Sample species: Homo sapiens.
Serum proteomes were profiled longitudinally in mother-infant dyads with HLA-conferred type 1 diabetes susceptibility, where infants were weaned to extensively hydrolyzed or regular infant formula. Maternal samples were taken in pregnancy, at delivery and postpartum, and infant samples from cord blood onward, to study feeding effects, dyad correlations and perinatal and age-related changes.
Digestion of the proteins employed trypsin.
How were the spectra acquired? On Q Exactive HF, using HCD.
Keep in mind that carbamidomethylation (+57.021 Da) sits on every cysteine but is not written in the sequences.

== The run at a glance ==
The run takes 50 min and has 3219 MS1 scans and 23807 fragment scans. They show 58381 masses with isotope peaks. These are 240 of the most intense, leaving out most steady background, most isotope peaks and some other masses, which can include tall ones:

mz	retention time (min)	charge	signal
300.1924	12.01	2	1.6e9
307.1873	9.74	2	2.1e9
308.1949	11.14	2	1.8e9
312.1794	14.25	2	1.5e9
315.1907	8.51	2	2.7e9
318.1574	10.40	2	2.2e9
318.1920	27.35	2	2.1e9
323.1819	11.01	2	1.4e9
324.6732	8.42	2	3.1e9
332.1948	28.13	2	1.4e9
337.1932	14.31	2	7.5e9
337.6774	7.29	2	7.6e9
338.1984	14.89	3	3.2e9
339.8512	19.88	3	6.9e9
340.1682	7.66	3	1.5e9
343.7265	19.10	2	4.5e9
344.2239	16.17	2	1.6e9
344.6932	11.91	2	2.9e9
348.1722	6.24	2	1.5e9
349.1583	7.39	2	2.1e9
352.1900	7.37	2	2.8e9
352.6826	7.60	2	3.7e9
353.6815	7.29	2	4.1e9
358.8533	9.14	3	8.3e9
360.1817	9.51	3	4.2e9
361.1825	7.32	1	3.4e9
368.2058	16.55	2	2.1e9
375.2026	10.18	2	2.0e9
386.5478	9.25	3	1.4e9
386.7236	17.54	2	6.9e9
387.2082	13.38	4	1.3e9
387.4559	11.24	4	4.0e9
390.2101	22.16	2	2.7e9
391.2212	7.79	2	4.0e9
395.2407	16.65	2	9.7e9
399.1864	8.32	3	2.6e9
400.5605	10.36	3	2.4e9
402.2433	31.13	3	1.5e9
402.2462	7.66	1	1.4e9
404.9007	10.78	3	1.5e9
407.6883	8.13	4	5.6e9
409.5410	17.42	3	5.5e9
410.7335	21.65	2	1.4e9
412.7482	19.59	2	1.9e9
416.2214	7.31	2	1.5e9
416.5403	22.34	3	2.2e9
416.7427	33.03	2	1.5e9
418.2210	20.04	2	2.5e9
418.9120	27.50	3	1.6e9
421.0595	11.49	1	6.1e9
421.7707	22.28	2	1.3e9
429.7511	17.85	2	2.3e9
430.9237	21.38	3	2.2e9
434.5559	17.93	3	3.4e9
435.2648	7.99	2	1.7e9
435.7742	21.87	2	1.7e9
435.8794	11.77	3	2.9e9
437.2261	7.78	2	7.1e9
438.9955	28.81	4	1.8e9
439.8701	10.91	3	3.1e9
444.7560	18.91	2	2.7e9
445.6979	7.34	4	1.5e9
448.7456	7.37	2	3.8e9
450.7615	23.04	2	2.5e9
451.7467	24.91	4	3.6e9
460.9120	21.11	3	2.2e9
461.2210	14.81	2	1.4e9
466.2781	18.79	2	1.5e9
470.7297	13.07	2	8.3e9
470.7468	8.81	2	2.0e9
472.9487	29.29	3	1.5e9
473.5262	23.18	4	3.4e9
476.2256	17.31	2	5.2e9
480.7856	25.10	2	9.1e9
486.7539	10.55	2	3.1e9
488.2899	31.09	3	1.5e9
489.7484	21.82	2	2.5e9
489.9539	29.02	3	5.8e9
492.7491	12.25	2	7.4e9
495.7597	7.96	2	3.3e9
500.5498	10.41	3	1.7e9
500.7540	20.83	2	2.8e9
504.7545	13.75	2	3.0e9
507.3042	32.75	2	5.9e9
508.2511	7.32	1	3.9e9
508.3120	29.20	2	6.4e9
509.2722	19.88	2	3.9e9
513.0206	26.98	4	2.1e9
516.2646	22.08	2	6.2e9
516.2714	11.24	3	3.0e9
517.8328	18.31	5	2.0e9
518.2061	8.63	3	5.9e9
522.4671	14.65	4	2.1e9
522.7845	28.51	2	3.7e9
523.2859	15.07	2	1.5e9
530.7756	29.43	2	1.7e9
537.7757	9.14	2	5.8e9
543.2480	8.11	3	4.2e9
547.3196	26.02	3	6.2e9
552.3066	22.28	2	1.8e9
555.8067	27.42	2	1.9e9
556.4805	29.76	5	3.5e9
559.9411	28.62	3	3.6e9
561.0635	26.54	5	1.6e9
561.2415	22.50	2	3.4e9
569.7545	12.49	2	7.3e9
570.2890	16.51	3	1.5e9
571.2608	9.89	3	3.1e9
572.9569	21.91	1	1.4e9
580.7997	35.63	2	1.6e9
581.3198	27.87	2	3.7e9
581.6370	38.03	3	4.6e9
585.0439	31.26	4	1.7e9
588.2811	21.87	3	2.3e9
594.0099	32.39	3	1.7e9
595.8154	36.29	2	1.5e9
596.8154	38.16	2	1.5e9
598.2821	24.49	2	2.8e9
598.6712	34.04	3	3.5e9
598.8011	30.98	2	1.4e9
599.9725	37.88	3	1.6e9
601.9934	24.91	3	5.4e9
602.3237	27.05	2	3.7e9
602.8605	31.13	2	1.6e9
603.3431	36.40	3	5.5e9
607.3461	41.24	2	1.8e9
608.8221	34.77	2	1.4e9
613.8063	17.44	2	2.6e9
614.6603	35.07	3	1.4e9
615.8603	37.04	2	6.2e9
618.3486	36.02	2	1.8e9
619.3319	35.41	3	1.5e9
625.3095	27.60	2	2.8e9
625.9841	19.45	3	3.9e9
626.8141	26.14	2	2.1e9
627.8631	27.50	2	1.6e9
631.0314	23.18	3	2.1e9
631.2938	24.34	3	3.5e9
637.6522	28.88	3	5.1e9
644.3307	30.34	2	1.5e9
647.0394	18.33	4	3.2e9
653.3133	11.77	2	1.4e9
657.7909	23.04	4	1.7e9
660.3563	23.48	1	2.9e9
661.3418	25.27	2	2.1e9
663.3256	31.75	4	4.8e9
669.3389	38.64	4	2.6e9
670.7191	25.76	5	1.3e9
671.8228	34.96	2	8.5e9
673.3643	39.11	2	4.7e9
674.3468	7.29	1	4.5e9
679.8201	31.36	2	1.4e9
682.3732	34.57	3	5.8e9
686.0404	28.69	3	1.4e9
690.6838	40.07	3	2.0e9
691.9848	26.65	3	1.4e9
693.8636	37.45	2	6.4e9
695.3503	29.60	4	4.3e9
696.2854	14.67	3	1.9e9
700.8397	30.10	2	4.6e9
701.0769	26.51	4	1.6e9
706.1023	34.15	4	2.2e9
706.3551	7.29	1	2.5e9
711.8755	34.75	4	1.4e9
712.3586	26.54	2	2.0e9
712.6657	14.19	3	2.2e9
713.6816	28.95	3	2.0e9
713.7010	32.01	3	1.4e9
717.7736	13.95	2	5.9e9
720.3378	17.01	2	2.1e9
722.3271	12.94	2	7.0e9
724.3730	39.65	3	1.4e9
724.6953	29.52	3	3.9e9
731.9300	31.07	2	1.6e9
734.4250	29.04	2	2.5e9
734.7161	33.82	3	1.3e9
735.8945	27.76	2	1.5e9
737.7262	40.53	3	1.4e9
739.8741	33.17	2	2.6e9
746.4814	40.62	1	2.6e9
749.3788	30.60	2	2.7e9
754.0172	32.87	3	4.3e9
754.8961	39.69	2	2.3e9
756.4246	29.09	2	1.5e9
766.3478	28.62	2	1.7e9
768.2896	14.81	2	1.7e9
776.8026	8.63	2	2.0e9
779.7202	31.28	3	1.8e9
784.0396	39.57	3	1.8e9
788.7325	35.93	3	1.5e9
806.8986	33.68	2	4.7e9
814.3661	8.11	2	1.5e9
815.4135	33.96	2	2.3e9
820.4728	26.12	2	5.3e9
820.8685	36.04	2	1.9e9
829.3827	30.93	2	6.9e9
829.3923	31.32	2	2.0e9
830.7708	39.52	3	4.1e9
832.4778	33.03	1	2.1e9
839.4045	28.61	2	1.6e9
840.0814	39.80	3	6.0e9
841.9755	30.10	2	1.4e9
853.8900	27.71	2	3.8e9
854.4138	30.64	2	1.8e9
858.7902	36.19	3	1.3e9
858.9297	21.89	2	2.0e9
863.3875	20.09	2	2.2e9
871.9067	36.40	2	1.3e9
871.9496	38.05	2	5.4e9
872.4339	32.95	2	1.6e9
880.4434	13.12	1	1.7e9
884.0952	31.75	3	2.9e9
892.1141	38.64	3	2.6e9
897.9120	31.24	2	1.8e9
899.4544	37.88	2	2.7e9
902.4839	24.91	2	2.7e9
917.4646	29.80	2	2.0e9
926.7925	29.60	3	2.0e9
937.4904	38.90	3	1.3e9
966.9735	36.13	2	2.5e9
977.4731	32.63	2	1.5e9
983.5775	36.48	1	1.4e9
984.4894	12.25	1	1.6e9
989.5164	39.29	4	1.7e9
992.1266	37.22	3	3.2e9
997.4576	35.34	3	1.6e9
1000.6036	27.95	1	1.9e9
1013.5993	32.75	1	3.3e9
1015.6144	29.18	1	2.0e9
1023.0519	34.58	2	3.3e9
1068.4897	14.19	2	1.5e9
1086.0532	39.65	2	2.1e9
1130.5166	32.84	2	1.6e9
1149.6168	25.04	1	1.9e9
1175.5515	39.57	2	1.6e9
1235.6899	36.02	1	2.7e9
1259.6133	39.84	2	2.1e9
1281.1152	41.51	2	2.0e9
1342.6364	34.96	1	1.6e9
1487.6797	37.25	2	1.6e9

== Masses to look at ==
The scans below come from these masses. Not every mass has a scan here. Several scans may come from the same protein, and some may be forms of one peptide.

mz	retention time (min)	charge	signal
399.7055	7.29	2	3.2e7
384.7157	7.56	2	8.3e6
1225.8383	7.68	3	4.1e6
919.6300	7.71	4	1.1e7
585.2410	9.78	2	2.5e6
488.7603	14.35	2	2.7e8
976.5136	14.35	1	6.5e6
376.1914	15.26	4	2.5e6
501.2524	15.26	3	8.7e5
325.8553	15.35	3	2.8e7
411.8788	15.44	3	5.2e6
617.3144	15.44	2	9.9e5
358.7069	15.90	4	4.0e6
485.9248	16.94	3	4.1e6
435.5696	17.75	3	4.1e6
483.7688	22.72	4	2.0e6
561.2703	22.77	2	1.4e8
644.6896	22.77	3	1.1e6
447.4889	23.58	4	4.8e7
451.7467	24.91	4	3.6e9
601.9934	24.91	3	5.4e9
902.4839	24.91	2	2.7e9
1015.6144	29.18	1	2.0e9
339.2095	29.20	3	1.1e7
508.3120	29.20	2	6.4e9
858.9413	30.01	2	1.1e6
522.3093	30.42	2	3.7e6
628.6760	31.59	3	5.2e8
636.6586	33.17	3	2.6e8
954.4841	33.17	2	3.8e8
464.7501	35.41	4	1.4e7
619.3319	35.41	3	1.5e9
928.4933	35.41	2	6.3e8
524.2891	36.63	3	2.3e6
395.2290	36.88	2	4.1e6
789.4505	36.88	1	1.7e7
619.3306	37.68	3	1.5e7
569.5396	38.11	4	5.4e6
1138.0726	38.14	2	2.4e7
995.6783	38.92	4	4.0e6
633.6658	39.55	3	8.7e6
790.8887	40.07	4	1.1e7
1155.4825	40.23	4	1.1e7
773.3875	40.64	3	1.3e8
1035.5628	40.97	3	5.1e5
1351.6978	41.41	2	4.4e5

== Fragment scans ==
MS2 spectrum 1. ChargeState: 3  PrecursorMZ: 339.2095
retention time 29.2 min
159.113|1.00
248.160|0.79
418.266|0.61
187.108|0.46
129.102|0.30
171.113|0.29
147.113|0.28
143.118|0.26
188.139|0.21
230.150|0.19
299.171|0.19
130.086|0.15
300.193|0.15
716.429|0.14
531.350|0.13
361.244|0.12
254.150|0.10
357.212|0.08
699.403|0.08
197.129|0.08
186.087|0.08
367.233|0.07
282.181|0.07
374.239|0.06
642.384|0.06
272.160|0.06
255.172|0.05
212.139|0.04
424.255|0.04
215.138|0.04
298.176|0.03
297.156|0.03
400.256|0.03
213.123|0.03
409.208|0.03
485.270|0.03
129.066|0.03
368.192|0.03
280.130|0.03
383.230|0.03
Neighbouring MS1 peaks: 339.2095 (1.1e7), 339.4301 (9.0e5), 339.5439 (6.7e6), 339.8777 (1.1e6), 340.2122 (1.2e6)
Labelled peaks: y1-H2O (129.102), y1-NH3 (130.086), int. LG-CO (143.118), y1 (147.113), a2 (159.113), int. LG (171.113), int. GQ (186.087), b2 (187.108), int. IT-H2O (197.129), int. IT (215.138), y2-H2O (230.150), y2 (248.160), int. GIT-H2O (254.150), int. GIT (272.160), b3-H2O (282.181), int. LGQ (299.171), b3 (300.193), b4 (357.212), y3 (361.244), y4-H2O (400.256), y4 (418.266), b5 (485.270), y5 (531.350), y6-NH3 (642.384), y7-NH3 (699.403), y7 (716.429)
Proposed peptides:
1. SVLGQLGITK | secure, 99%

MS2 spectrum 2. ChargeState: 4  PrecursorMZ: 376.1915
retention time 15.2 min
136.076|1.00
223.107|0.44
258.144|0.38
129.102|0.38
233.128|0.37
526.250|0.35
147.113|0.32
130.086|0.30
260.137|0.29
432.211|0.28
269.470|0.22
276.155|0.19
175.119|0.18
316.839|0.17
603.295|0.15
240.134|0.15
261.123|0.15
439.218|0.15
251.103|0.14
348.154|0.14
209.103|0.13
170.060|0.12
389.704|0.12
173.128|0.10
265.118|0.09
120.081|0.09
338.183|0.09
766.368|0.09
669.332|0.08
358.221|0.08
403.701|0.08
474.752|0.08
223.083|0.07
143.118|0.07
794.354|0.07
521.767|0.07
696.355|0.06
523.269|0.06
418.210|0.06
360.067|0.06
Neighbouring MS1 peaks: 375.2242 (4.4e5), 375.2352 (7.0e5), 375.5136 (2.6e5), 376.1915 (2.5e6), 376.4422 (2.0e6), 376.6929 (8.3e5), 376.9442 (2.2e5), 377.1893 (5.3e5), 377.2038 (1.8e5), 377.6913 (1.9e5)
Labelled peaks: y1-H2O (129.102), y1-NH3 (130.086), immonium Y (136.076), y1 (147.113), int. HA (209.103), int. YS-CO (223.107), a2 (233.128), int. YS (251.103), y2-H2O (258.144), b2 (261.123), b7^3 (269.470), y2 (276.155), int. SLH (338.183), b3 (348.154), b7^2 (403.701), b8^2 (432.211), y3 (439.218), b10-H2O^2 (523.269), y4 (526.250), b6 (669.332), y6 (696.355)
Proposed peptides:
1. PYSLHAHGLSYEK | secure, 99%

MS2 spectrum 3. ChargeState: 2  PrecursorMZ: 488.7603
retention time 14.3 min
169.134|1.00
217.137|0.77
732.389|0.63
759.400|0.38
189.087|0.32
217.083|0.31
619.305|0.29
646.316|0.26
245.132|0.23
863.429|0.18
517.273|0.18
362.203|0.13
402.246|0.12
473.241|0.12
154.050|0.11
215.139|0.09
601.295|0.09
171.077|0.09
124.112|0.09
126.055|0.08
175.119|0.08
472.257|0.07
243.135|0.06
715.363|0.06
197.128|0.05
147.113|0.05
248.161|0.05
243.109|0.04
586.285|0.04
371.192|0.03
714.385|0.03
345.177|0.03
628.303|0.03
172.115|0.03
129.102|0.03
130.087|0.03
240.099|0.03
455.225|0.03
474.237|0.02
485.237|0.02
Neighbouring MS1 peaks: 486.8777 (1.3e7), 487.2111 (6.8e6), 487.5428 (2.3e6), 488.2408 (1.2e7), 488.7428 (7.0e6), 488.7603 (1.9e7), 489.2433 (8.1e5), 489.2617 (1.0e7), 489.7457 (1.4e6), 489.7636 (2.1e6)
Labelled peaks: y1-H2O (129.102), y1-NH3 (130.087), y1 (147.113), int. IE-CO (215.139), a2 (217.137), int. QN (243.109), int. IE (243.135), b2 (245.132), y2 (248.161), y3-NH3 (345.177), y3 (362.203), int. IEQ (371.192), y4-H2O (472.257), y4-NH3 (473.241), int. IEQN (485.237), y5-H2O (601.295), y5 (619.305), y6-H2O (714.385), y6-NH3 (715.363), y6 (732.389), y7 (863.429)
Proposed peptides:
1. LMIEQNTK | secure, 99%

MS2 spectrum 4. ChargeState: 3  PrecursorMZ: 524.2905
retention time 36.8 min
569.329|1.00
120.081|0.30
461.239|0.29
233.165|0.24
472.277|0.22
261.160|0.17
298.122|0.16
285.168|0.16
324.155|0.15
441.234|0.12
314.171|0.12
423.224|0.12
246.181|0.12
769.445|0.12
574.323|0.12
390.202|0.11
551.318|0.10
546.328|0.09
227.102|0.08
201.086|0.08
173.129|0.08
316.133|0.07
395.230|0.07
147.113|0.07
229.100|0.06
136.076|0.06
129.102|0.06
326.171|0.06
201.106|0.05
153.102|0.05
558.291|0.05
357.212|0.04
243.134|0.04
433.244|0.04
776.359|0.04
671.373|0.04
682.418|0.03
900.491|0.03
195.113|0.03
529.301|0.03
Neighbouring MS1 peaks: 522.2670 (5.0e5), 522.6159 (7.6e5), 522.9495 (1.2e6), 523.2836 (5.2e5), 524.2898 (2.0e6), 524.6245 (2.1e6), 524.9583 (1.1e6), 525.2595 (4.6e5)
Labelled peaks: immonium F (120.081), y1-H2O (129.102), y1 (147.113), int. PP (195.113), int. EA (201.086), int. PM-CO (201.106), int. PE (227.102), int. PM (229.100), a2 (233.165), int. LE (243.134), y2 (246.181), b2 (261.160), y5^2 (285.168), int. PMS-H2O (298.122), int. LEA (314.171), int. PMS (316.133), int. PPE (324.155), int. PEV (326.171), y3-H2O (357.212), b3 (390.202), int. SIPP (395.230), int. PPEV (423.224), a4 (433.244), b4 (461.239), y4 (472.277), a5 (546.328), y5-H2O (551.318), y5 (569.329), b5 (574.323), b6 (671.373), y6 (682.418), y7 (769.445), y8 (900.491)
Proposed peptides:
1. FLEAIPMSIPPEVK | secure, 99%

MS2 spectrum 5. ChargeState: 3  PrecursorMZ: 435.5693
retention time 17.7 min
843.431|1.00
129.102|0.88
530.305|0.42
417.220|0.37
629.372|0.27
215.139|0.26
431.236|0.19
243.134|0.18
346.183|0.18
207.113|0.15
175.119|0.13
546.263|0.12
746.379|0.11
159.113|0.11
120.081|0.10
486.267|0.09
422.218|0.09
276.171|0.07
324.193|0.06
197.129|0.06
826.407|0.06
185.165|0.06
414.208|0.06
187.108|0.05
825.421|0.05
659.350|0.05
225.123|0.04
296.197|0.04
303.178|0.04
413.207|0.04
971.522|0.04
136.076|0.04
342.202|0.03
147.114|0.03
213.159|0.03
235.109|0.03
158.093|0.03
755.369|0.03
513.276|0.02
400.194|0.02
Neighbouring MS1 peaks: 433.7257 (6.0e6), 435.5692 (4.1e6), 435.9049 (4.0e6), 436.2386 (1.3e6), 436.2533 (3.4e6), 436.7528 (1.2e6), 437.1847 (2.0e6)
Labelled peaks: immonium F (120.081), y1-NH3 (158.093), a2 (159.113), y1 (175.119), b2 (187.108), int. SF-CO (207.113), int. SF (235.109), int. FK (276.171), y2 (303.178), y3-NH3 (414.208), y7^2 (422.218), y3 (431.236), y8^2 (486.267), y4 (546.263), y5 (659.350), y6 (746.379), y7-H2O (825.421), y7-NH3 (826.407), y7 (843.431), y8 (971.522)
Proposed peptides:
1. VSFKPSLDQQR | secure, 99%

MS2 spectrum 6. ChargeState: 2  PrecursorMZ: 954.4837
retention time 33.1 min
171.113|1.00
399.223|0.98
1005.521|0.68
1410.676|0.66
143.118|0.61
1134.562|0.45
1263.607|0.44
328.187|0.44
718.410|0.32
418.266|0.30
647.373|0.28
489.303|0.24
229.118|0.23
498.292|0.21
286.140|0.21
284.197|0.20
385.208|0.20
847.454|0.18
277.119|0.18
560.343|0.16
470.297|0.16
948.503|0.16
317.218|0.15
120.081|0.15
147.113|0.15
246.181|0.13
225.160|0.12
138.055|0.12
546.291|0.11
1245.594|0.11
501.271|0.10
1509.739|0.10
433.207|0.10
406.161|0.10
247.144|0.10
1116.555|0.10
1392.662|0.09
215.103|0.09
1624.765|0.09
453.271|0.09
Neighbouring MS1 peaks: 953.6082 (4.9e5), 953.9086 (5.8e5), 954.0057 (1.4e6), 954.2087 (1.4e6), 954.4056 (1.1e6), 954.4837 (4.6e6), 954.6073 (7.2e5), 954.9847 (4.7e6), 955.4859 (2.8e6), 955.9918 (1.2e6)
Labelled peaks: immonium F (120.081), a2 (143.118), y1 (147.113), b2 (171.113), int. DV (215.103), int. LD (229.118), y2 (246.181), int. VF (247.144), int. FE (277.119), b3 (284.197), y3 (317.218), int. VLD (328.187), b4 (399.223), int. FEE (406.161), y4 (418.266), a5 (470.297), y5 (489.303), b5 (498.292), y6 (560.343), y7 (647.373), y8 (718.410), y9 (847.454), y10 (948.503), y11 (1005.521), y12-H2O (1116.555), y12 (1134.562), y13-H2O (1245.594), y13 (1263.607), y14-H2O (1392.662), y14 (1410.676), y15 (1509.739), y16 (1624.765)
Proposed peptides:
1. AVLDVFEEGTEASAATAVK | secure, 99%

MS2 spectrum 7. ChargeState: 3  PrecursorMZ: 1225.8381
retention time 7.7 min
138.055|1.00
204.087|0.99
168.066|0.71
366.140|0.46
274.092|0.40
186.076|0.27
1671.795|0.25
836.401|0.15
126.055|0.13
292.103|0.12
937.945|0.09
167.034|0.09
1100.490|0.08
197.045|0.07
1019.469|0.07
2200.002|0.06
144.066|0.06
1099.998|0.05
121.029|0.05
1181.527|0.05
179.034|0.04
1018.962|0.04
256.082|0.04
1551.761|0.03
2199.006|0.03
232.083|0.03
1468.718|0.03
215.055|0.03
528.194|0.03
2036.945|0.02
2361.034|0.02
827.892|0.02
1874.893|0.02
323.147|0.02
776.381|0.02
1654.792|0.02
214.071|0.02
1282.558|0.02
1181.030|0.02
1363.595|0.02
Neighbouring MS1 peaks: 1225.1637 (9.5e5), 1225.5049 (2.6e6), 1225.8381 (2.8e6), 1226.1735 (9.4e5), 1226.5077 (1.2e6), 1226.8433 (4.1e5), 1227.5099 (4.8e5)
Labelled peaks: none made
Proposed peptides: no confident match

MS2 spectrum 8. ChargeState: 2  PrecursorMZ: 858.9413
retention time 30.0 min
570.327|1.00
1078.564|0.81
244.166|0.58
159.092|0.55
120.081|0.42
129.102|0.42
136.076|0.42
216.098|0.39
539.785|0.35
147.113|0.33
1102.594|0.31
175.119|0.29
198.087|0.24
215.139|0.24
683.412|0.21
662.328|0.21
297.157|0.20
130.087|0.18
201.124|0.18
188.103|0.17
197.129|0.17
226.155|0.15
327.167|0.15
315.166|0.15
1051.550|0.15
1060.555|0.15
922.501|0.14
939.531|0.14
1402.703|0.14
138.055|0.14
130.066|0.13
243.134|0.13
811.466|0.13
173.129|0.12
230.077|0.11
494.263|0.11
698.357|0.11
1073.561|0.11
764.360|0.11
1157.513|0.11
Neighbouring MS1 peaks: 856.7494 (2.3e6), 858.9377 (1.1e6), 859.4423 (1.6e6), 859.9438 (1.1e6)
Labelled peaks: y1-H2O (129.102), y1-NH3 (130.087), immonium Y (136.076), y1 (147.113), immonium W (159.092), int. TV-CO (173.129), a2 (188.103), b2-H2O (198.087), int. TV (201.124), b2 (216.098), y2-H2O (226.155), y2 (244.166), b3-H2O (297.157), b3 (315.166), int. PGTA (327.167), y6 (570.327), y7 (683.412), y8 (811.466), y9-NH3 (922.501), y9 (939.531), y10 (1102.594)
Proposed peptides:
1. NTVNWYQQLPGTAPK | secure, 99%

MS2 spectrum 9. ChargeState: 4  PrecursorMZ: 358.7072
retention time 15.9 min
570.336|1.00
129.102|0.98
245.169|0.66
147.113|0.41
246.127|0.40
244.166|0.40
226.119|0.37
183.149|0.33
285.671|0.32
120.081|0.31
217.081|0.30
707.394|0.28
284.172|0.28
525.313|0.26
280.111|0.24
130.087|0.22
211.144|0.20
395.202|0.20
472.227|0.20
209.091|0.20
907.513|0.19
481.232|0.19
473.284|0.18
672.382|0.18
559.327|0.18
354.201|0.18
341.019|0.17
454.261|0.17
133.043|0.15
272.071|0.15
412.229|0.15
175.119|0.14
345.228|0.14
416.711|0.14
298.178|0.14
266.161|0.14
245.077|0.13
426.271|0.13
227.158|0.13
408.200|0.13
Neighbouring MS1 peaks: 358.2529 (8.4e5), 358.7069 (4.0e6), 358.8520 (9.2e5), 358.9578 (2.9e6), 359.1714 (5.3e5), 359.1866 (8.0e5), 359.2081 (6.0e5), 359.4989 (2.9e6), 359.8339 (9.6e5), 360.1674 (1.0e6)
Labelled peaks: y1 (175.119), y5^2 (285.671), int. PLS (298.178), y3 (345.228), y6^2 (354.201), int. KPLS (426.271), y8^2 (454.261), y4 (473.284), b5 (525.313), y10^2 (559.327), y5 (570.336), y12-NH3^2 (672.382), y6 (707.394), y8 (907.513)
Proposed peptides:
1. ADKPLSIHPQGIR | secure, 99%

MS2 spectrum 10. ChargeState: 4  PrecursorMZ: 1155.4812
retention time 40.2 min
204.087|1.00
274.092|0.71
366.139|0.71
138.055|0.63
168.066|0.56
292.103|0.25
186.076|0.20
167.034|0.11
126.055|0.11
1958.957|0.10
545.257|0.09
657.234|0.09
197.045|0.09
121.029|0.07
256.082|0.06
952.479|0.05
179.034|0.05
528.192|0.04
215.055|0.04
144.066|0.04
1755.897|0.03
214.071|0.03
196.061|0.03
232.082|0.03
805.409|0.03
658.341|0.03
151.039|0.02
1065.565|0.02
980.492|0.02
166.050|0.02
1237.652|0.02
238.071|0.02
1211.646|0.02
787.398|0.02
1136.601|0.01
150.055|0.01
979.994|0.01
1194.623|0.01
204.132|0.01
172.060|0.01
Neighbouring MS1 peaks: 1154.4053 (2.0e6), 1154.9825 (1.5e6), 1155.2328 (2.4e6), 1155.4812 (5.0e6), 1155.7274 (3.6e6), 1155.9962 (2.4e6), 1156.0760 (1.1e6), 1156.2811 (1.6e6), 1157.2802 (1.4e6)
Labelled peaks: oxonium HexNAc fragment (138.055), oxonium HexNAc fragment (144.066), oxonium HexNAc-2H2O (168.066), oxonium HexNAc-H2O (186.076), oxonium HexNAc (204.087), y2 (204.132), oxonium NeuAc-H2O (274.092), oxonium NeuAc (292.103), oxonium HexHexNAc (366.139), oxonium Hex2HexNAc (528.192), y5 (545.257), oxonium HexHexNAcNeuAc (657.234), y6 (658.341), b8-NH3 (787.398), y7 (805.409), y8 (952.479), Y1^2 (979.994), Y1^2 iso1 (980.492), y9 (1065.565), y10 (1136.601), b11-NH3 (1194.623), b11 (1211.646), y11 (1237.652), Y0 (1755.897)
Proposed peptides:
1. YLGN(HexNAc5Hex6NeuAc3)ATAIFFLPDEGK isolated at M+2 | probable, 90%

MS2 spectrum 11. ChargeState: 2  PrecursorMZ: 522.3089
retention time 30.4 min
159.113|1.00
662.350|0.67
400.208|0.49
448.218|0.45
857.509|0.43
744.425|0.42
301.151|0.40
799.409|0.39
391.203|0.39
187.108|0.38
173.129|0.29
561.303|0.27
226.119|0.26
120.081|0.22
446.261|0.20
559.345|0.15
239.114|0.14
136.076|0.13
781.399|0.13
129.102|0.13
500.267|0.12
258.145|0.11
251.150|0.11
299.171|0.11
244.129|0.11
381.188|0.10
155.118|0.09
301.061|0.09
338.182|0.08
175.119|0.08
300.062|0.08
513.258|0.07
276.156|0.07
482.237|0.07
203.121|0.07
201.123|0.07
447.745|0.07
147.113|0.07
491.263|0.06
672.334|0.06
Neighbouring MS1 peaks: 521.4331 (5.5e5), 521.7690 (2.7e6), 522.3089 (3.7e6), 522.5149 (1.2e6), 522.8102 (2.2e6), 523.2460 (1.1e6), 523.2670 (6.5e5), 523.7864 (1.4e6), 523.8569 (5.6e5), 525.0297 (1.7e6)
Relative to scan 1, the neutral mass is about 28.00 Da heavier. The peaks in common include scan 1's b2 and y1. Shifted by that mass: that scan's y2 to 276.156, y4 to 446.261, y5 to 559.345, y7 to 744.425.
Labelled peaks: y1-H2O (129.102), y1 (147.113), a2 (159.113), b2 (187.108), y2-H2O (258.145), y2 (276.156), int. LGQ (299.171), y4 (446.261), y5 (559.345), y7 (744.425), y8 (857.509)
Proposed peptides:
1. SVLGQLGIT(fo)K | probable, 90%

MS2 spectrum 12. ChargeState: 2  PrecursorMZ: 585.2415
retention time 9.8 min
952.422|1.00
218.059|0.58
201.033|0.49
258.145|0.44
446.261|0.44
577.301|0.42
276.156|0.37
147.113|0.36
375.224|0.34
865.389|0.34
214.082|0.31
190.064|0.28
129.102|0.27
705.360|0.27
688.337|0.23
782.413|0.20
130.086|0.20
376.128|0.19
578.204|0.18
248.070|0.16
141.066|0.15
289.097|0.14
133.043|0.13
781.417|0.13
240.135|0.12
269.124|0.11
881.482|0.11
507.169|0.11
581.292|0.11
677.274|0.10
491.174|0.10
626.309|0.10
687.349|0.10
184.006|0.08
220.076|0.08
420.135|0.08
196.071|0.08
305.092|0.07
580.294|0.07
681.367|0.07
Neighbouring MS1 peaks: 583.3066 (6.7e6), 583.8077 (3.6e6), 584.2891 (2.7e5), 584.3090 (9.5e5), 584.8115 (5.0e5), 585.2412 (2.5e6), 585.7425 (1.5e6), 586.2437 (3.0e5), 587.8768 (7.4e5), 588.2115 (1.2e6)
Labelled peaks: y1-H2O (129.102), y1-NH3 (130.086), immonium C(cam) (133.043), y1 (147.113), a2 (190.064), b2 (218.059), int. CS-CO (220.076), int. CS (248.070), y2-H2O (258.145), y2 (276.156), int. CQ (289.097), b3 (305.092), y3 (375.224), int. SCQ (376.128), int. CQM (420.135), y4 (446.261), int. CQMA (491.174), int. SCQM (507.169), y5 (577.301), y6-H2O (687.349), y6-NH3 (688.337), y6 (705.360), y7 (865.389), y8 (952.422)
Proposed peptides:
1. GCSCQMAVEK | secure, 99%

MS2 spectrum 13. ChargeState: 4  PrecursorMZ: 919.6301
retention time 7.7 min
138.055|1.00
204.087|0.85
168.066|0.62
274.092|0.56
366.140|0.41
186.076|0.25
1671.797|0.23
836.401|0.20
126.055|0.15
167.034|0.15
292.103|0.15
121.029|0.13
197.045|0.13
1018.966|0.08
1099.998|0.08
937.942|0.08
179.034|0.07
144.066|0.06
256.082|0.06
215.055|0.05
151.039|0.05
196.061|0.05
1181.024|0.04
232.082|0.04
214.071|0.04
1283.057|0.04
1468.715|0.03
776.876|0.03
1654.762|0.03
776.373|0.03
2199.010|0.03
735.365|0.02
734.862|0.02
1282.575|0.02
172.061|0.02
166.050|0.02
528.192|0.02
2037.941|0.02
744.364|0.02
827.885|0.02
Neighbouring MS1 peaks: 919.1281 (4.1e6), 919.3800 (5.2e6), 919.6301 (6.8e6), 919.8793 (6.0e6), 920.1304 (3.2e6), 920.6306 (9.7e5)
Labelled peaks: none made
Proposed peptides: not identified

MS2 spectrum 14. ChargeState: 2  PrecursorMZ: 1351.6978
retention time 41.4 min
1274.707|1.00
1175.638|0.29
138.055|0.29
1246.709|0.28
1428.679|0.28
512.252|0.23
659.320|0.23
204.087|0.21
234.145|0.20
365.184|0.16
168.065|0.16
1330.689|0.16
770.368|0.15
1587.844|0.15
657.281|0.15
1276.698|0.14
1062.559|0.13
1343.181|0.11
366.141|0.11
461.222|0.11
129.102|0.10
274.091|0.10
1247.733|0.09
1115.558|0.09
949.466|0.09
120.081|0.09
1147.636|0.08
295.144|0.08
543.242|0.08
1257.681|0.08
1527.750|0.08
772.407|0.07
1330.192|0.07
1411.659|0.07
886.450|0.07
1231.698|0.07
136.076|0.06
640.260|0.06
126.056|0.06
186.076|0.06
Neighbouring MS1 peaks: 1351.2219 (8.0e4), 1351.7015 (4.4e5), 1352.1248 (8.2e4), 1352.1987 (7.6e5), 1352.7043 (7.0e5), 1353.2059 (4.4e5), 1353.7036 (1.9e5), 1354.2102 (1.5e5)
Labelled peaks: immonium F (120.081), y1-H2O (129.102), y2 (234.145), int. FF (295.144), y3 (365.184), b3 (461.222), y4 (512.252), int. PTDTQ (543.242), int. PTDTQN (657.281), y5 (659.320), y6 (772.407), y7 (886.450), b7 (949.466), b8 (1062.559), y9 (1115.558), a9 (1147.636), b9 (1175.638), a10 (1246.709), b10-NH3 (1257.681), b10 (1274.707), precursor-NH3^2 (1343.181), y12-NH3 (1411.659), y12 (1428.679), y13 (1527.750), b13 (1587.844)
Proposed peptides:
1. (carb)-FNRPFLMIIVPTDTQNIFFMSK | favoured, 75%

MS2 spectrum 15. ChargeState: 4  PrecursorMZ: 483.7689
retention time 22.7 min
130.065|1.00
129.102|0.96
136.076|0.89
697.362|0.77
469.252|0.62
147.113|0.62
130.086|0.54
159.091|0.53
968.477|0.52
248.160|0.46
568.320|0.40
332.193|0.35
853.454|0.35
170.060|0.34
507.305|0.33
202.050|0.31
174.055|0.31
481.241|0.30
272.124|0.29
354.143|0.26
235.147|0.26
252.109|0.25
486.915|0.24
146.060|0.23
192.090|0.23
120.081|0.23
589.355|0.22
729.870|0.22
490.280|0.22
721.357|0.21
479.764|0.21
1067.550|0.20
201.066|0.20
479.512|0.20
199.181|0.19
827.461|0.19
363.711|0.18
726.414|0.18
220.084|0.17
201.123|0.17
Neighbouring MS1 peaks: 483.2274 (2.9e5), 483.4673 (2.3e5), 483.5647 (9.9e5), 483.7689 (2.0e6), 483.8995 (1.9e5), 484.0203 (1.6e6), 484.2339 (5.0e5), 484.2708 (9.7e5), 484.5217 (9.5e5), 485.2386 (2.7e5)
Labelled peaks: y1-H2O (129.102), y1-NH3 (130.086), y1 (147.113), y2 (248.160), int. THD (354.143), y6^2 (363.711), precursor-NH3^4 (479.512), precursor-NH3^4 iso1 (479.764), int. ELTH (481.241), b12^3 (486.915), b4-NH3 (490.280), b4 (507.305), y5 (589.355), b12-NH3^2 (721.357), y6 (726.414), b12^2 (729.870), y7 (827.461)
Proposed peptides:
1. KLQHLENELTHDIITK | probable, 90%

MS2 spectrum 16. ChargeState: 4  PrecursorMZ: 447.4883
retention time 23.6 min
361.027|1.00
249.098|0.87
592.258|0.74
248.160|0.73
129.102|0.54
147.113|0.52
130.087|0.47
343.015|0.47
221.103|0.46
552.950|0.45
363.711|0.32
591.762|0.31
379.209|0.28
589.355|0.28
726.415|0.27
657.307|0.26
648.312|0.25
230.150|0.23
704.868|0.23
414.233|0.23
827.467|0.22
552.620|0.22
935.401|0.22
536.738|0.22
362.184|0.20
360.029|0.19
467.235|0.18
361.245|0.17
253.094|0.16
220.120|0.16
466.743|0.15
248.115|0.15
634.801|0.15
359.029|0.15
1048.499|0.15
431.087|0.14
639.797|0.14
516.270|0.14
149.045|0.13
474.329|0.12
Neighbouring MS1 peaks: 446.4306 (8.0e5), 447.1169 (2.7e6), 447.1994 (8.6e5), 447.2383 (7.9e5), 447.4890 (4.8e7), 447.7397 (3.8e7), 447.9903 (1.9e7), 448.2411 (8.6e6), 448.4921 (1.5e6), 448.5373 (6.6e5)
Relative to scan 15, the neutral mass is about 145.12 Da lighter. The peaks in common include that scan's y1, y2, y5, y6, y6^2 and y7. Shifted by that mass, divided by the ion's charge: scan 15's b12^2 to 657.307 (b11^2 here).
Labelled peaks: y1-H2O (129.102), y1-NH3 (130.087), y1 (147.113), y2-H2O (230.150), y2 (248.160), y3 (361.245), b3-NH3 (362.184), y6^2 (363.711), b3 (379.209), y7^2 (414.233), y4 (474.329), y5 (589.355), b11^2 (657.307), y12^2 (704.868), y6 (726.415), y7 (827.467)
Proposed peptides:
1. LQHLEN(-nh3)ELTHDIITK | favoured, 65%

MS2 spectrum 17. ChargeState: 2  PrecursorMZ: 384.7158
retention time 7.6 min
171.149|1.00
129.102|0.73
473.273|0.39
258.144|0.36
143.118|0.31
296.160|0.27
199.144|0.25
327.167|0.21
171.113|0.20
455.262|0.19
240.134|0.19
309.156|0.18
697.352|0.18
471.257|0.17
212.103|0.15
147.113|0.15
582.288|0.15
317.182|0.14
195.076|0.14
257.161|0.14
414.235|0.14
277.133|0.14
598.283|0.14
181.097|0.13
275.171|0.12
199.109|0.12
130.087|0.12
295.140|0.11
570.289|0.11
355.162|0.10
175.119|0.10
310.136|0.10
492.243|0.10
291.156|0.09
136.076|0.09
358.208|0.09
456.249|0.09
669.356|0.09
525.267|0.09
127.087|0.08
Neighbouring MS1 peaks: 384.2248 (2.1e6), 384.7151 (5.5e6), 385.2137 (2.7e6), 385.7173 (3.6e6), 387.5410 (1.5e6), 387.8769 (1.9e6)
Labelled peaks: y1-H2O (129.102), y1-NH3 (130.087), y1 (147.113), int. PT-CO (171.113), a2 (171.149), int. PT-H2O (181.097), int. N(-nh3)P (195.076), int. PT (199.109), b2 (199.144), y2-H2O (257.161), y2-NH3 (258.144), y2 (275.171), y5-NH3^2 (277.133), b3 (296.160), int. PTQ-H2O (309.156), int. PTQ (327.167), y3-H2O (358.208), y4-H2O (455.262), y4-NH3 (456.249), y4 (473.273), y5 (570.289), y6 (669.356)
Proposed peptides:
1. VVN(-nh3)PTQK | favoured, 75%

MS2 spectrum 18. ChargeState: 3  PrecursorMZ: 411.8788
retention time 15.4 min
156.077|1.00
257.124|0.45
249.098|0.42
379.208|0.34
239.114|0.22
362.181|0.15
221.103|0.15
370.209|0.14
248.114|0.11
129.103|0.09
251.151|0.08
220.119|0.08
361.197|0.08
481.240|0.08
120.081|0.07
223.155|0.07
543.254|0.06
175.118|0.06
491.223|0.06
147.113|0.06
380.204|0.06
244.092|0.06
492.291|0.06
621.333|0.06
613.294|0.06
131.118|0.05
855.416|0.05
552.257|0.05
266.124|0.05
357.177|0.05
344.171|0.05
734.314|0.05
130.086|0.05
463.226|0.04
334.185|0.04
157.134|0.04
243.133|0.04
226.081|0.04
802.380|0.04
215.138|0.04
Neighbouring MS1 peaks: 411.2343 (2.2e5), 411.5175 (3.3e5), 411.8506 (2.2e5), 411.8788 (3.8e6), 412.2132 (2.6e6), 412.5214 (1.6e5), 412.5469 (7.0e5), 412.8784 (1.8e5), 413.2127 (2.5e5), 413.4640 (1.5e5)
Labelled peaks: y1 (156.077), int. LT (215.138), int. HL-CO (223.155), int. EN-H2O (226.081), y2-H2O (239.114), int. LE (243.133), int. EN (244.092), int. HL (251.151), y2 (257.124), int. QH (266.124), int. LEN (357.177), b3-H2O (361.197), b3-NH3 (362.181), y3 (370.209), b3 (379.208), y4-H2O (481.240), b4 (492.291), y9-NH3^2 (552.257), y5 (613.294), b5 (621.333), y7 (855.416)
Proposed peptides:
1. LQHLENELTH | secure, 99%

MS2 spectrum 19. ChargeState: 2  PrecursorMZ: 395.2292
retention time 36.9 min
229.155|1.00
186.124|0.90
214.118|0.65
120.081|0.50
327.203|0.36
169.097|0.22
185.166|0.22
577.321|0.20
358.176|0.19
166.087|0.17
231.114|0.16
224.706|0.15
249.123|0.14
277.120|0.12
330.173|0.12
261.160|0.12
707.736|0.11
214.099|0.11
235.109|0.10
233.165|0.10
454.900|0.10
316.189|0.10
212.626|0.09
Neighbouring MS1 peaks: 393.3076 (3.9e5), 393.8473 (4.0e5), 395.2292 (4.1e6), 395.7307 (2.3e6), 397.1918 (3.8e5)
Labelled peaks: immonium F (120.081), a2 (186.124), b2 (214.118), y2 (229.155), int. IF-CO (233.165), int. FS (235.109), int. IF (261.160), y3 (316.189), b3 (327.203)
Proposed peptides:
1. NVIFSPL | probable, 90%

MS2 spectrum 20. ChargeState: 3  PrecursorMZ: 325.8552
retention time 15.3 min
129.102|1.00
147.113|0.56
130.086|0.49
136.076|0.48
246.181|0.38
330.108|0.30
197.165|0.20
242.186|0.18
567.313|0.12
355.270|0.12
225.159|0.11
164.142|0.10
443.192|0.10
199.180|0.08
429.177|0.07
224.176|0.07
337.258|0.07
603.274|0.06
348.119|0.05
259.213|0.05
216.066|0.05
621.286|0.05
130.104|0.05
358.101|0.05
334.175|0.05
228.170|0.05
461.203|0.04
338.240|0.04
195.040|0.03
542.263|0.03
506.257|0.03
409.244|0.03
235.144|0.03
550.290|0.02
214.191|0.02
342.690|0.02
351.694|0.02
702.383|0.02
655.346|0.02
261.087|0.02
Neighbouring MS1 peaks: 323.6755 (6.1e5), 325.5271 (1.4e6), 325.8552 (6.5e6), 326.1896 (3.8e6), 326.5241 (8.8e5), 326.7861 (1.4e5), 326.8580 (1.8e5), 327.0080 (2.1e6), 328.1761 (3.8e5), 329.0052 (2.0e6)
Labelled peaks: y1-H2O (129.102), y1-NH3 (130.086), y1-H2O iso1 (130.104), immonium Y (136.076), y1 (147.113), a2 (214.191), b2-H2O (224.176), b2-NH3 (225.159), y2-H2O (228.170), b2 (242.186), y2 (246.181), b3-H2O (337.258), b3-NH3 (338.240), b3 (355.270), y3 (409.244), y4-H2O (506.257), b5-NH3 (550.290), b5 (567.313), y5-H2O (603.274), y5 (621.286)
Proposed peptides:
1. KLIN(-nh3)DYVK | favoured, 75%

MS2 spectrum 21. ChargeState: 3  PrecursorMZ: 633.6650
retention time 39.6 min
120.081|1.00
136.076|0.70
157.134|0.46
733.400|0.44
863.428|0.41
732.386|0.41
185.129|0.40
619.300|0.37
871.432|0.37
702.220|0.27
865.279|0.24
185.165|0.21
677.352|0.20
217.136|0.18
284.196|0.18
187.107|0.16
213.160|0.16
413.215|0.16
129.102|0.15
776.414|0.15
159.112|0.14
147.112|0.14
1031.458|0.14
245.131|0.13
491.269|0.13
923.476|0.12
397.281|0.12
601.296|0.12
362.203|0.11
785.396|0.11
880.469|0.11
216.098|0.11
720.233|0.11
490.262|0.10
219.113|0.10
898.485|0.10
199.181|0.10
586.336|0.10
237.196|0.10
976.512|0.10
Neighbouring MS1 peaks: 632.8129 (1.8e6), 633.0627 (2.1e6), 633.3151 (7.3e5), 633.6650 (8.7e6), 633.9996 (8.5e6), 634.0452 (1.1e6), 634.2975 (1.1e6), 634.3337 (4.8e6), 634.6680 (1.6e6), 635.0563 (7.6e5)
Relative to scan 3, this peptide measures about 922.47 Da heavier. Recurring here: that scan's y1, y3, y5, y6 and y7.
Labelled peaks: immonium F (120.081), y1-H2O (129.102), y1 (147.112), y3 (362.203), y4 (490.262), int. VFLM (491.269), y5-H2O (601.296), y5 (619.300), y6 (732.386), b6 (776.414), y7 (863.428), b7 (923.476), y8 (976.512)
Proposed peptides:
1. (carb)-FNKPFVFLMIEQNTK | uncertain, 55%
2. FNK(carb)PFVFLMIEQNTK | outside chance, 5%
Localization is not certain.

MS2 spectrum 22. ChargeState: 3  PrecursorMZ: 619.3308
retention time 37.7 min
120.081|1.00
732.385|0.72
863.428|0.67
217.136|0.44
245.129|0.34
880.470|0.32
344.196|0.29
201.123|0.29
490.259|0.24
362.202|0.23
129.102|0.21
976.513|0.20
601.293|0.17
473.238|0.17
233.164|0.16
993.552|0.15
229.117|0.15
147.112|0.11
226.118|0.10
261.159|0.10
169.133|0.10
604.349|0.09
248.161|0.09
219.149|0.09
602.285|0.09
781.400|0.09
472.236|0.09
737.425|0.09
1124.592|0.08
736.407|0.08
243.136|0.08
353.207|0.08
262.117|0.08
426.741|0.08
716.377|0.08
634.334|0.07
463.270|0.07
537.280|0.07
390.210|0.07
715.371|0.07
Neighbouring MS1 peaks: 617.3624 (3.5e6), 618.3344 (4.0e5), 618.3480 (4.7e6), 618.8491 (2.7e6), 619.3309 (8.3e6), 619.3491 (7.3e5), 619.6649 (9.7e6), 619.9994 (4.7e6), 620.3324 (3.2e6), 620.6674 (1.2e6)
Relative to scan 3, this peptide measures about 879.46 Da heavier. Shared peaks include scan 3's y1, y2, y3, y6 and y7. Shifted by that mass: scan 3's b2 to 1124.592 (b9 here).
Labelled peaks: immonium F (120.081), y1-H2O (129.102), y1 (147.112), int. FL-CO (233.164), int. PF (245.129), y2 (248.161), int. FL (261.159), b2 (262.117), y3-H2O (344.196), y3 (362.202), b3 (390.210), y4-NH3 (473.238), y4 (490.259), y5-H2O (601.293), int. PFVFL (604.349), b5 (634.334), b6-NH3 (716.377), y6 (732.385), y7 (863.428), b7 (880.470), y8 (976.513), b8 (993.552), b9 (1124.592)
Proposed peptides:
1. FNKPFVFLMIEQNTK | secure, 99%

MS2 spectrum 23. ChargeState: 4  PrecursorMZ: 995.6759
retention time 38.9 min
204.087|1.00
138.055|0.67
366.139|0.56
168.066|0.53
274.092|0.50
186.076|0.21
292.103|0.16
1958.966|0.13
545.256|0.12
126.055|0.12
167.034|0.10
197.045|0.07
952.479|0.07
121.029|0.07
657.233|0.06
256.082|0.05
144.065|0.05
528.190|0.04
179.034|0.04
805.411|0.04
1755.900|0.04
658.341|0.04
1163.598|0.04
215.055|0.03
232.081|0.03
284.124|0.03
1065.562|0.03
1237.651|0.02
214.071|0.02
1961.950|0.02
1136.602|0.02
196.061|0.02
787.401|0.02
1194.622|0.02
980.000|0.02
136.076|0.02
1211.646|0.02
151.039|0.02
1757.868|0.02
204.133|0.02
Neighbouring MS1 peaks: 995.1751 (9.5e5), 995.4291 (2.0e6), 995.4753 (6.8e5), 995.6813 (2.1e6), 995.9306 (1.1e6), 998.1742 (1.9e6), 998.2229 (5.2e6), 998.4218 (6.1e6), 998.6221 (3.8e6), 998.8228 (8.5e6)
Labelled peaks: immonium Y (136.076), oxonium HexNAc fragment (138.055), oxonium HexNAc fragment (144.065), oxonium HexNAc-2H2O (168.066), oxonium HexNAc-H2O (186.076), oxonium HexNAc (204.087), y2 (204.133), oxonium HexHexNAc (366.139), oxonium Hex2HexNAc (528.190), y5 (545.256), y6 (658.341), b8-NH3 (787.401), y7 (805.411), y8 (952.479), Y1^2 (980.000), y9 (1065.562), y10 (1136.602), b11-NH3 (1194.622), b11 (1211.646), y11 (1237.651), Y0 (1755.900), Y1 (1958.966)
Proposed peptides:
1. YLGNATAIFFLPDEGK plus an N-glycan near 2223 Da; its composition is open, taking the precursor as the M+1 isotope peak | probable, 90%

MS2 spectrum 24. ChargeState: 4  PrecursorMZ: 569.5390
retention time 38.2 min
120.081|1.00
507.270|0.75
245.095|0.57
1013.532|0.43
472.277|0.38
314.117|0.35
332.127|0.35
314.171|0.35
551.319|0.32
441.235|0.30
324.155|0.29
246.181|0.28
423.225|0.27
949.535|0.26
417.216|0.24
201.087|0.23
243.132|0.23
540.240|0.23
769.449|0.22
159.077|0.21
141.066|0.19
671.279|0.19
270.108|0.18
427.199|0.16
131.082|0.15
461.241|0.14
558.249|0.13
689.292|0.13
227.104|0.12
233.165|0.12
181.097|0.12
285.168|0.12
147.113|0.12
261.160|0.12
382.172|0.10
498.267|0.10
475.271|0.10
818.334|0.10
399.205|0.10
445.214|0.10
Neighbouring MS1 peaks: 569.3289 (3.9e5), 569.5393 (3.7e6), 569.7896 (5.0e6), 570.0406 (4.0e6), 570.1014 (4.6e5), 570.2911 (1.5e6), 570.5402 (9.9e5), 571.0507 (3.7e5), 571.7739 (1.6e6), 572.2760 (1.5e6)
Against scan 4, the neutral mass is about 704.28 Da heavier. Shared peaks include that scan's y1, y2, y4, y5^2 and y7.
Labelled peaks: immonium F (120.081), a2 (131.082), b2-H2O (141.066), y1 (147.113), b2 (159.077), int. EA (201.087), int. PE (227.104), int. FL-CO (233.165), int. LE (243.132), int. PM(ox) (245.095), y2 (246.181), int. FL (261.160), b3-H2O (270.108), y5^2 (285.168), int. PM(ox)S-H2O (314.117), int. LEA (314.171), int. PPE (324.155), int. PM(ox)S (332.127), int. PPEV (423.225), int. IPM(ox)S (445.214), int. FLEA (461.241), y4 (472.277), y9-CH4SO^2 (475.271), y9-H2O^2 (498.267), y9^2 (507.270), b7-H2O (540.240), y5-H2O (551.319), b7 (558.249), b8-H2O (671.279), b8 (689.292), y7 (769.449), y9-CH4SO (949.535), y9 (1013.532)
Proposed peptides:
1. GTEAAGAMFLEAIPM(ox)SIPPEVK | probable, 90%

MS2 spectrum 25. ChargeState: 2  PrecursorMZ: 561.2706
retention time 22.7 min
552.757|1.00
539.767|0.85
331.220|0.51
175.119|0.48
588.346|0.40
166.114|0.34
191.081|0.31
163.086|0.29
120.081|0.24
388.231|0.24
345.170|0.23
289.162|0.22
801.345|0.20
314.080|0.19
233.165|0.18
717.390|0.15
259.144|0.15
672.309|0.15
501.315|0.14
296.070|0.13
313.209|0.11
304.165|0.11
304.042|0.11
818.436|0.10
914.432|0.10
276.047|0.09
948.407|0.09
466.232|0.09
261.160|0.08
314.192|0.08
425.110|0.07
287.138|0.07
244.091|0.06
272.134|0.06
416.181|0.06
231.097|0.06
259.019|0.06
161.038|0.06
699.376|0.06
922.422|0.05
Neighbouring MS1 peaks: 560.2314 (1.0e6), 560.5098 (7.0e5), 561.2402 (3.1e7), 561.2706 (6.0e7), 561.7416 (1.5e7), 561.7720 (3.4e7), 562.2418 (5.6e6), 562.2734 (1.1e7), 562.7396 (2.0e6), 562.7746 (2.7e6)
Labelled peaks: immonium F (120.081), a1 (163.086), y1 (175.119), b1 (191.081), int. EN (244.091), int. DR (272.134), b2 (304.165), y2-H2O (313.209), y2-NH3 (314.192), y2 (331.220), y5^2 (345.170), y7^2 (466.232), precursor-NH3^2 (552.757), y5-NH3 (672.309), y6-NH3 (801.345), y7-NH3 (914.432)
Proposed peptides:
1. (carb)-FLENEDRR | probable, 85%

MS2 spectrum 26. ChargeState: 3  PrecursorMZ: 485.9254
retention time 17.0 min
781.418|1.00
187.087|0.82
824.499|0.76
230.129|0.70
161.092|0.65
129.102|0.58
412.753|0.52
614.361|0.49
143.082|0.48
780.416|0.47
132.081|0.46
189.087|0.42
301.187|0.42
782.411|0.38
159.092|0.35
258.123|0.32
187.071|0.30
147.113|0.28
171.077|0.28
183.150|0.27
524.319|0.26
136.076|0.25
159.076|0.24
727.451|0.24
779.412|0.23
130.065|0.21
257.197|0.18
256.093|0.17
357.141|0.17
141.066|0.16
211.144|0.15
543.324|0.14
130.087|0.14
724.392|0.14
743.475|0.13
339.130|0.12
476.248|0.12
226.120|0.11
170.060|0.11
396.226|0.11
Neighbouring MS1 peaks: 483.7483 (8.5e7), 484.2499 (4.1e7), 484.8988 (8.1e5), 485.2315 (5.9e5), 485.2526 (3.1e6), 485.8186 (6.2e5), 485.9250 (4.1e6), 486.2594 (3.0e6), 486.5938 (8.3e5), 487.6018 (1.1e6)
Labelled peaks: y1-H2O (129.102), y1-NH3 (130.087), y1 (147.113), immonium W (159.092), a2 (230.129), b2 (258.123), y3 (301.187), int. PLAN (396.226), y8^2 (412.753), int. PLANK (524.319), y5 (543.324), y6 (614.361), y7 (727.451), y8 (824.499)
Proposed peptides:
1. AWGESTPLANKPGK | secure, 99%

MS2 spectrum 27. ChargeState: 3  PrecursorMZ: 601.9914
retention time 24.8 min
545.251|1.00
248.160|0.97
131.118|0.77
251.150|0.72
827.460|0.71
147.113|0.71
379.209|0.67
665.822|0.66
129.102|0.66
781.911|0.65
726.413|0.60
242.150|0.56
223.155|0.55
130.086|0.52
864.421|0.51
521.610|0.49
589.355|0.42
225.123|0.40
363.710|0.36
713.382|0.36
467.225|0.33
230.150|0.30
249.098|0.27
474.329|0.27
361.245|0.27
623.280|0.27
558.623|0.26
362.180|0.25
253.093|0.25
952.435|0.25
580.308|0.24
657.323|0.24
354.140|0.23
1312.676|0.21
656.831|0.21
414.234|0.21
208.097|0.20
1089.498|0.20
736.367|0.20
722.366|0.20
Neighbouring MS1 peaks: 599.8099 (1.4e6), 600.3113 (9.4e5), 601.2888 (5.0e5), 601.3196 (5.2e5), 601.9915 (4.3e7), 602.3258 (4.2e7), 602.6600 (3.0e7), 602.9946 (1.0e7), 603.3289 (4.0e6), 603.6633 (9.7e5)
Relative to scan 15, the neutral mass is about 128.09 Da lighter. The peaks in common include that scan's y1, y2, y5, y6, y6^2 and y7. Shifted by that mass, divided by the ion's charge: that scan's b4 to 379.209 (b3 here), b12^2 to 665.822 (b11^2 here).
Labelled peaks: y1-H2O (129.102), y1-NH3 (130.086), y1 (147.113), int. HL-CO (223.155), b2-NH3 (225.123), y2-H2O (230.150), b2 (242.150), y2 (248.160), int. HL (251.150), int. HD (253.093), int. THD (354.140), y3 (361.245), b3-NH3 (362.180), y6^2 (363.710), b3 (379.209), y7^2 (414.234), int. LTHD (467.225), y4 (474.329), y13^3 (521.610), y5 (589.355), b11^2 (665.822), y12^2 (713.382), b12^2 (722.366), y6 (726.413), y13^2 (781.911), y7 (827.460), b7 (864.421), y11 (1312.676)
Proposed peptides:
1. LQHLENELTHDIITK | secure, 99%

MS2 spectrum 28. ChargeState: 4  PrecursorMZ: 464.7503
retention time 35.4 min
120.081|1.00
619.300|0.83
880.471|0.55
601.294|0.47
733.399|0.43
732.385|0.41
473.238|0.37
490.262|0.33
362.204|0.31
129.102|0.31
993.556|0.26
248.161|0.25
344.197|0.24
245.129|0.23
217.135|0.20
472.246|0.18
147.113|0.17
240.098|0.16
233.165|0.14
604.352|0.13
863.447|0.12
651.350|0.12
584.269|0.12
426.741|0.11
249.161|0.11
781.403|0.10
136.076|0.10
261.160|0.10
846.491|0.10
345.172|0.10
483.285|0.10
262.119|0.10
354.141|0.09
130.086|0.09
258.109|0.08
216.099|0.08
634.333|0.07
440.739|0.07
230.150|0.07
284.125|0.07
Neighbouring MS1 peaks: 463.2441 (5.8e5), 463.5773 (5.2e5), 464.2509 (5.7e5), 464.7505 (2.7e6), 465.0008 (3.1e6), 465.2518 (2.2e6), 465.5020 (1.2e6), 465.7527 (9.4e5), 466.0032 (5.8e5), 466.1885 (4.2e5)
The same neutral mass as scan 22, in a different charge state, but 2 min earlier. Recurring here: that scan's b5, b7, b8, y1, y2, y3, y4 and y6.
Labelled peaks: immonium F (120.081), y1-H2O (129.102), y1-NH3 (130.086), y1 (147.113), int. NT (216.099), int. PF-CO (217.135), y2-H2O (230.150), int. FL-CO (233.165), int. EQ-H2O (240.098), int. PF (245.129), y2 (248.161), int. EQ (258.109), int. FL (261.160), b2 (262.119), int. PFV (344.197), y3 (362.204), b7^2 (440.739), y4-NH3 (473.238), y4 (490.262), y5-H2O (601.294), int. PFVFL (604.352), y5 (619.300), b5 (634.333), y6 (732.385), b6 (733.399), b7-NH3 (863.447), b7 (880.471), b8 (993.556)
Proposed peptides:
1. FNKPFVFLMIEQNTK | secure, 99%

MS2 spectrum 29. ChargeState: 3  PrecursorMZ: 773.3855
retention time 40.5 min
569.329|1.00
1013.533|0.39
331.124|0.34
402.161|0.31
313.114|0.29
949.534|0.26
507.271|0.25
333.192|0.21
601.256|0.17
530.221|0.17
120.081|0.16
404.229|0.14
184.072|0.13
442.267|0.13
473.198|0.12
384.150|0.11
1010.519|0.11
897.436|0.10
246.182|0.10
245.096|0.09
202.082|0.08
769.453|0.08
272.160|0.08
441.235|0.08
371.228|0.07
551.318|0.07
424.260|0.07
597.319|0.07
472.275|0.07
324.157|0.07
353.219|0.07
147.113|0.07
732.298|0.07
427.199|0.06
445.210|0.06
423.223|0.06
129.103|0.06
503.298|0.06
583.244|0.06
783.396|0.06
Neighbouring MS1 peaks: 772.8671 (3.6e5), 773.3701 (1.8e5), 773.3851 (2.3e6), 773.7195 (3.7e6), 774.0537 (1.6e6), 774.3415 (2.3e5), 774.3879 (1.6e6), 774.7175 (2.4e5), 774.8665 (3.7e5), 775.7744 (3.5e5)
Compared with scan 24, the neutral mass is about 43.01 Da heavier. The peaks in common include that scan's y1, y2, y4, y9 and y9^2. Moved by the same mass: scan 24's b2 to 202.082, b7 to 601.256, b8 to 732.298.
Labelled peaks: immonium F (120.081), y1-H2O (129.103), y1 (147.113), b2-H2O (184.072), b2 (202.082), int. PM(ox) (245.096), y2 (246.182), b3-H2O (313.114), int. PPE (324.157), b3 (331.124), b4-H2O (384.150), b4 (402.161), int. PPEV (423.223), int. IPM(ox)S (445.210), y4 (472.275), b5 (473.198), y9^2 (507.271), b6 (530.221), y5-H2O (551.318), y5 (569.329), b7-H2O (583.244), b7 (601.256), b8 (732.298), y9-CH4SO (949.534), y9 (1013.533)
Proposed peptides:
1. (carb)-GTEAAGAMFLEAIPM(ox)SIPPEVK | probable, 85%

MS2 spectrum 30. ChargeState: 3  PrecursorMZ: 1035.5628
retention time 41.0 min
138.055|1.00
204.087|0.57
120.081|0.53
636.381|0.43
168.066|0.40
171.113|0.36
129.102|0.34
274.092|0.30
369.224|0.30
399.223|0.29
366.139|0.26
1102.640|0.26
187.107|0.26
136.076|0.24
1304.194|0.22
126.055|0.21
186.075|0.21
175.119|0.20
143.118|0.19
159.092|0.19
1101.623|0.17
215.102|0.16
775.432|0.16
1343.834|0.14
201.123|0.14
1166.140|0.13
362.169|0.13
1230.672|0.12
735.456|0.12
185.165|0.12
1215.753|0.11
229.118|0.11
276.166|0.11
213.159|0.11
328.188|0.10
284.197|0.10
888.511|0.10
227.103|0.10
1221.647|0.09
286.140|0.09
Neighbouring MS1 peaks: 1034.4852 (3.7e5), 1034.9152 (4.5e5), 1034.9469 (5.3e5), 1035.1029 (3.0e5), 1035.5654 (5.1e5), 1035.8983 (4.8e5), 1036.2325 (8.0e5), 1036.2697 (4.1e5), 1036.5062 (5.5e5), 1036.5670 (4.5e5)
Against scan 6, this peptide measures about 1196.71 Da heavier. The peaks in common include that scan's b2, b3 and b4. Moved by the same mass: that scan's y1 to 1343.834 (y12 here).
Labelled peaks: immonium F (120.081), a2 (143.118), b2 (171.113), y1 (175.119), y2 (276.166), b3 (284.197), int. VLD (328.188), int. DVF (362.169), b4 (399.223), y7 (775.432), y8 (888.511), y22^2 (1101.623), y10 (1102.640), y23^2 (1166.140), y24-H2O^2 (1221.647), y24^2 (1230.672), y25^2 (1304.194), y12 (1343.834)
Proposed peptides:
1. AVLDVFEEGTEASAATAVKITLLSALVETR | probable, 90%

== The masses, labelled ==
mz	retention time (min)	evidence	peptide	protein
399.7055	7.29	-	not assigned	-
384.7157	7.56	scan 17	VVN(-nh3)PTQK (uncertain)	SERPINA1 (or a close relative), if the peptide is right
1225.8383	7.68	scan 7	not assigned	-
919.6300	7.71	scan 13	not assigned	-
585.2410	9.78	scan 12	GCSCQMAVEK	ADAM12
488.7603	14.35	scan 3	LMIEQNTK	SERPINA1
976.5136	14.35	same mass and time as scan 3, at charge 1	LMIEQNTK	SERPINA1
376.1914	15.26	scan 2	PYSLHAHGLSYEK	F5
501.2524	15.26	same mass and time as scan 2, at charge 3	PYSLHAHGLSYEK	F5
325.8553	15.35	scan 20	KLIN(-nh3)DYVK (uncertain)	SERPINA3, if the peptide is right
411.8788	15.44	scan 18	LQHLENELTH	SERPINA1
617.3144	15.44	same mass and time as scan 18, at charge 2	LQHLENELTH	SERPINA1
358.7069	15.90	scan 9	ADKPLSIHPQGIR	F5
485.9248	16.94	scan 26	AWGESTPLANKPGK	F5
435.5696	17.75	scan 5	VSFKPSLDQQR	ITIH3
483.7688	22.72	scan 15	KLQHLENELTHDIITK	SERPINA1
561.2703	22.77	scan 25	(carb)-FLENEDRR	SERPINA1
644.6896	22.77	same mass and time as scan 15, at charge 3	KLQHLENELTHDIITK	SERPINA1
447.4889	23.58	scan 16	LQHLEN(-nh3)ELTHDIITK (uncertain)	SERPINA1, if the peptide is right
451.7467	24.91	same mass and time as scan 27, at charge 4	LQHLENELTHDIITK	SERPINA1
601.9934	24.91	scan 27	LQHLENELTHDIITK	SERPINA1
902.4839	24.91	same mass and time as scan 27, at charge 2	LQHLENELTHDIITK	SERPINA1
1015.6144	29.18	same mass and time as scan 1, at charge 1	SVLGQLGITK	SERPINA1
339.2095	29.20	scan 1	SVLGQLGITK	SERPINA1
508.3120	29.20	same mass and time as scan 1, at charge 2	SVLGQLGITK	SERPINA1
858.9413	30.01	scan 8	NTVNWYQQLPGTAPK	IGLV1-44
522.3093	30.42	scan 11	SVLGQLGIT(fo)K	SERPINA1
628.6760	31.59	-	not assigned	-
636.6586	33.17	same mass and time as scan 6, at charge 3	AVLDVFEEGTEASAATAVK	SERPINA3
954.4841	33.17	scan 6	AVLDVFEEGTEASAATAVK	SERPINA3
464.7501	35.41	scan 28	FNKPFVFLMIEQNTK	SERPINA1
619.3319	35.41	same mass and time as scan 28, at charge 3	FNKPFVFLMIEQNTK	SERPINA1
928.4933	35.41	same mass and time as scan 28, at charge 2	FNKPFVFLMIEQNTK	SERPINA1
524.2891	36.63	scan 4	FLEAIPMSIPPEVK	SERPINA1
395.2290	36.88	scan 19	NVIFSPL	SERPINA3 (or a close relative)
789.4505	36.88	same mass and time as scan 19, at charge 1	NVIFSPL	SERPINA3 (or a close relative)
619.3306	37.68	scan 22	FNKPFVFLMIEQNTK	SERPINA1
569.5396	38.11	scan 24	GTEAAGAMFLEAIPM(ox)SIPPEVK	SERPINA1
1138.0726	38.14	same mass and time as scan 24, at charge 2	GTEAAGAMFLEAIPM(ox)SIPPEVK	SERPINA1
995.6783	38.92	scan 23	YLGNATAIFFLPDEGK with an N-glycan of about 2223 Da, composition not settled, taking the precursor as the M+1 isotope peak	SERPINA1
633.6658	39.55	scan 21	(carb)-FNKPFVFLMIEQNTK (uncertain)	SERPINA1, if the peptide is right
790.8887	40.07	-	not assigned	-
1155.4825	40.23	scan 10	YLGN(HexNAc5Hex6NeuAc3)ATAIFFLPDEGK isolated at M+2	SERPINA1
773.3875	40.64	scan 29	(carb)-GTEAAGAMFLEAIPM(ox)SIPPEVK	SERPINA1
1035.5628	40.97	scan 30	AVLDVFEEGTEASAATAVKITLLSALVETR	SERPINA3
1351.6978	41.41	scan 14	(carb)-FNRPFLMIIVPTDTQNIFFMSK (uncertain)	SERPINA3, if the peptide is right

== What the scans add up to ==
- Scans 1, 3, 4, 10, 11, 15, 18, 22, 23, 24, 25, 27, 28 and 29: 10 peptides of Alpha-1-antitrypsin (SERPINA1, P01009). These scans cover residues 268-306, 325-334 and 368-404 of its 418 residues. Scans 16, 17 and 21 may belong here too.
- Scans 2, 9 and 26: 3 peptides of Coagulation factor V (F5, P12259). These scans cover residues 106-118, 981-994 and 1667-1679 of its 2224 residues.
- Scans 6, 19 and 30: 3 peptides of Alpha-1-antichymotrypsin (SERPINA3, P01011). These scans cover residues 72-78 and 361-390 of its 423 residues. 1 of the peptides could also come from a close relative. Scans 14 and 20 may belong here too.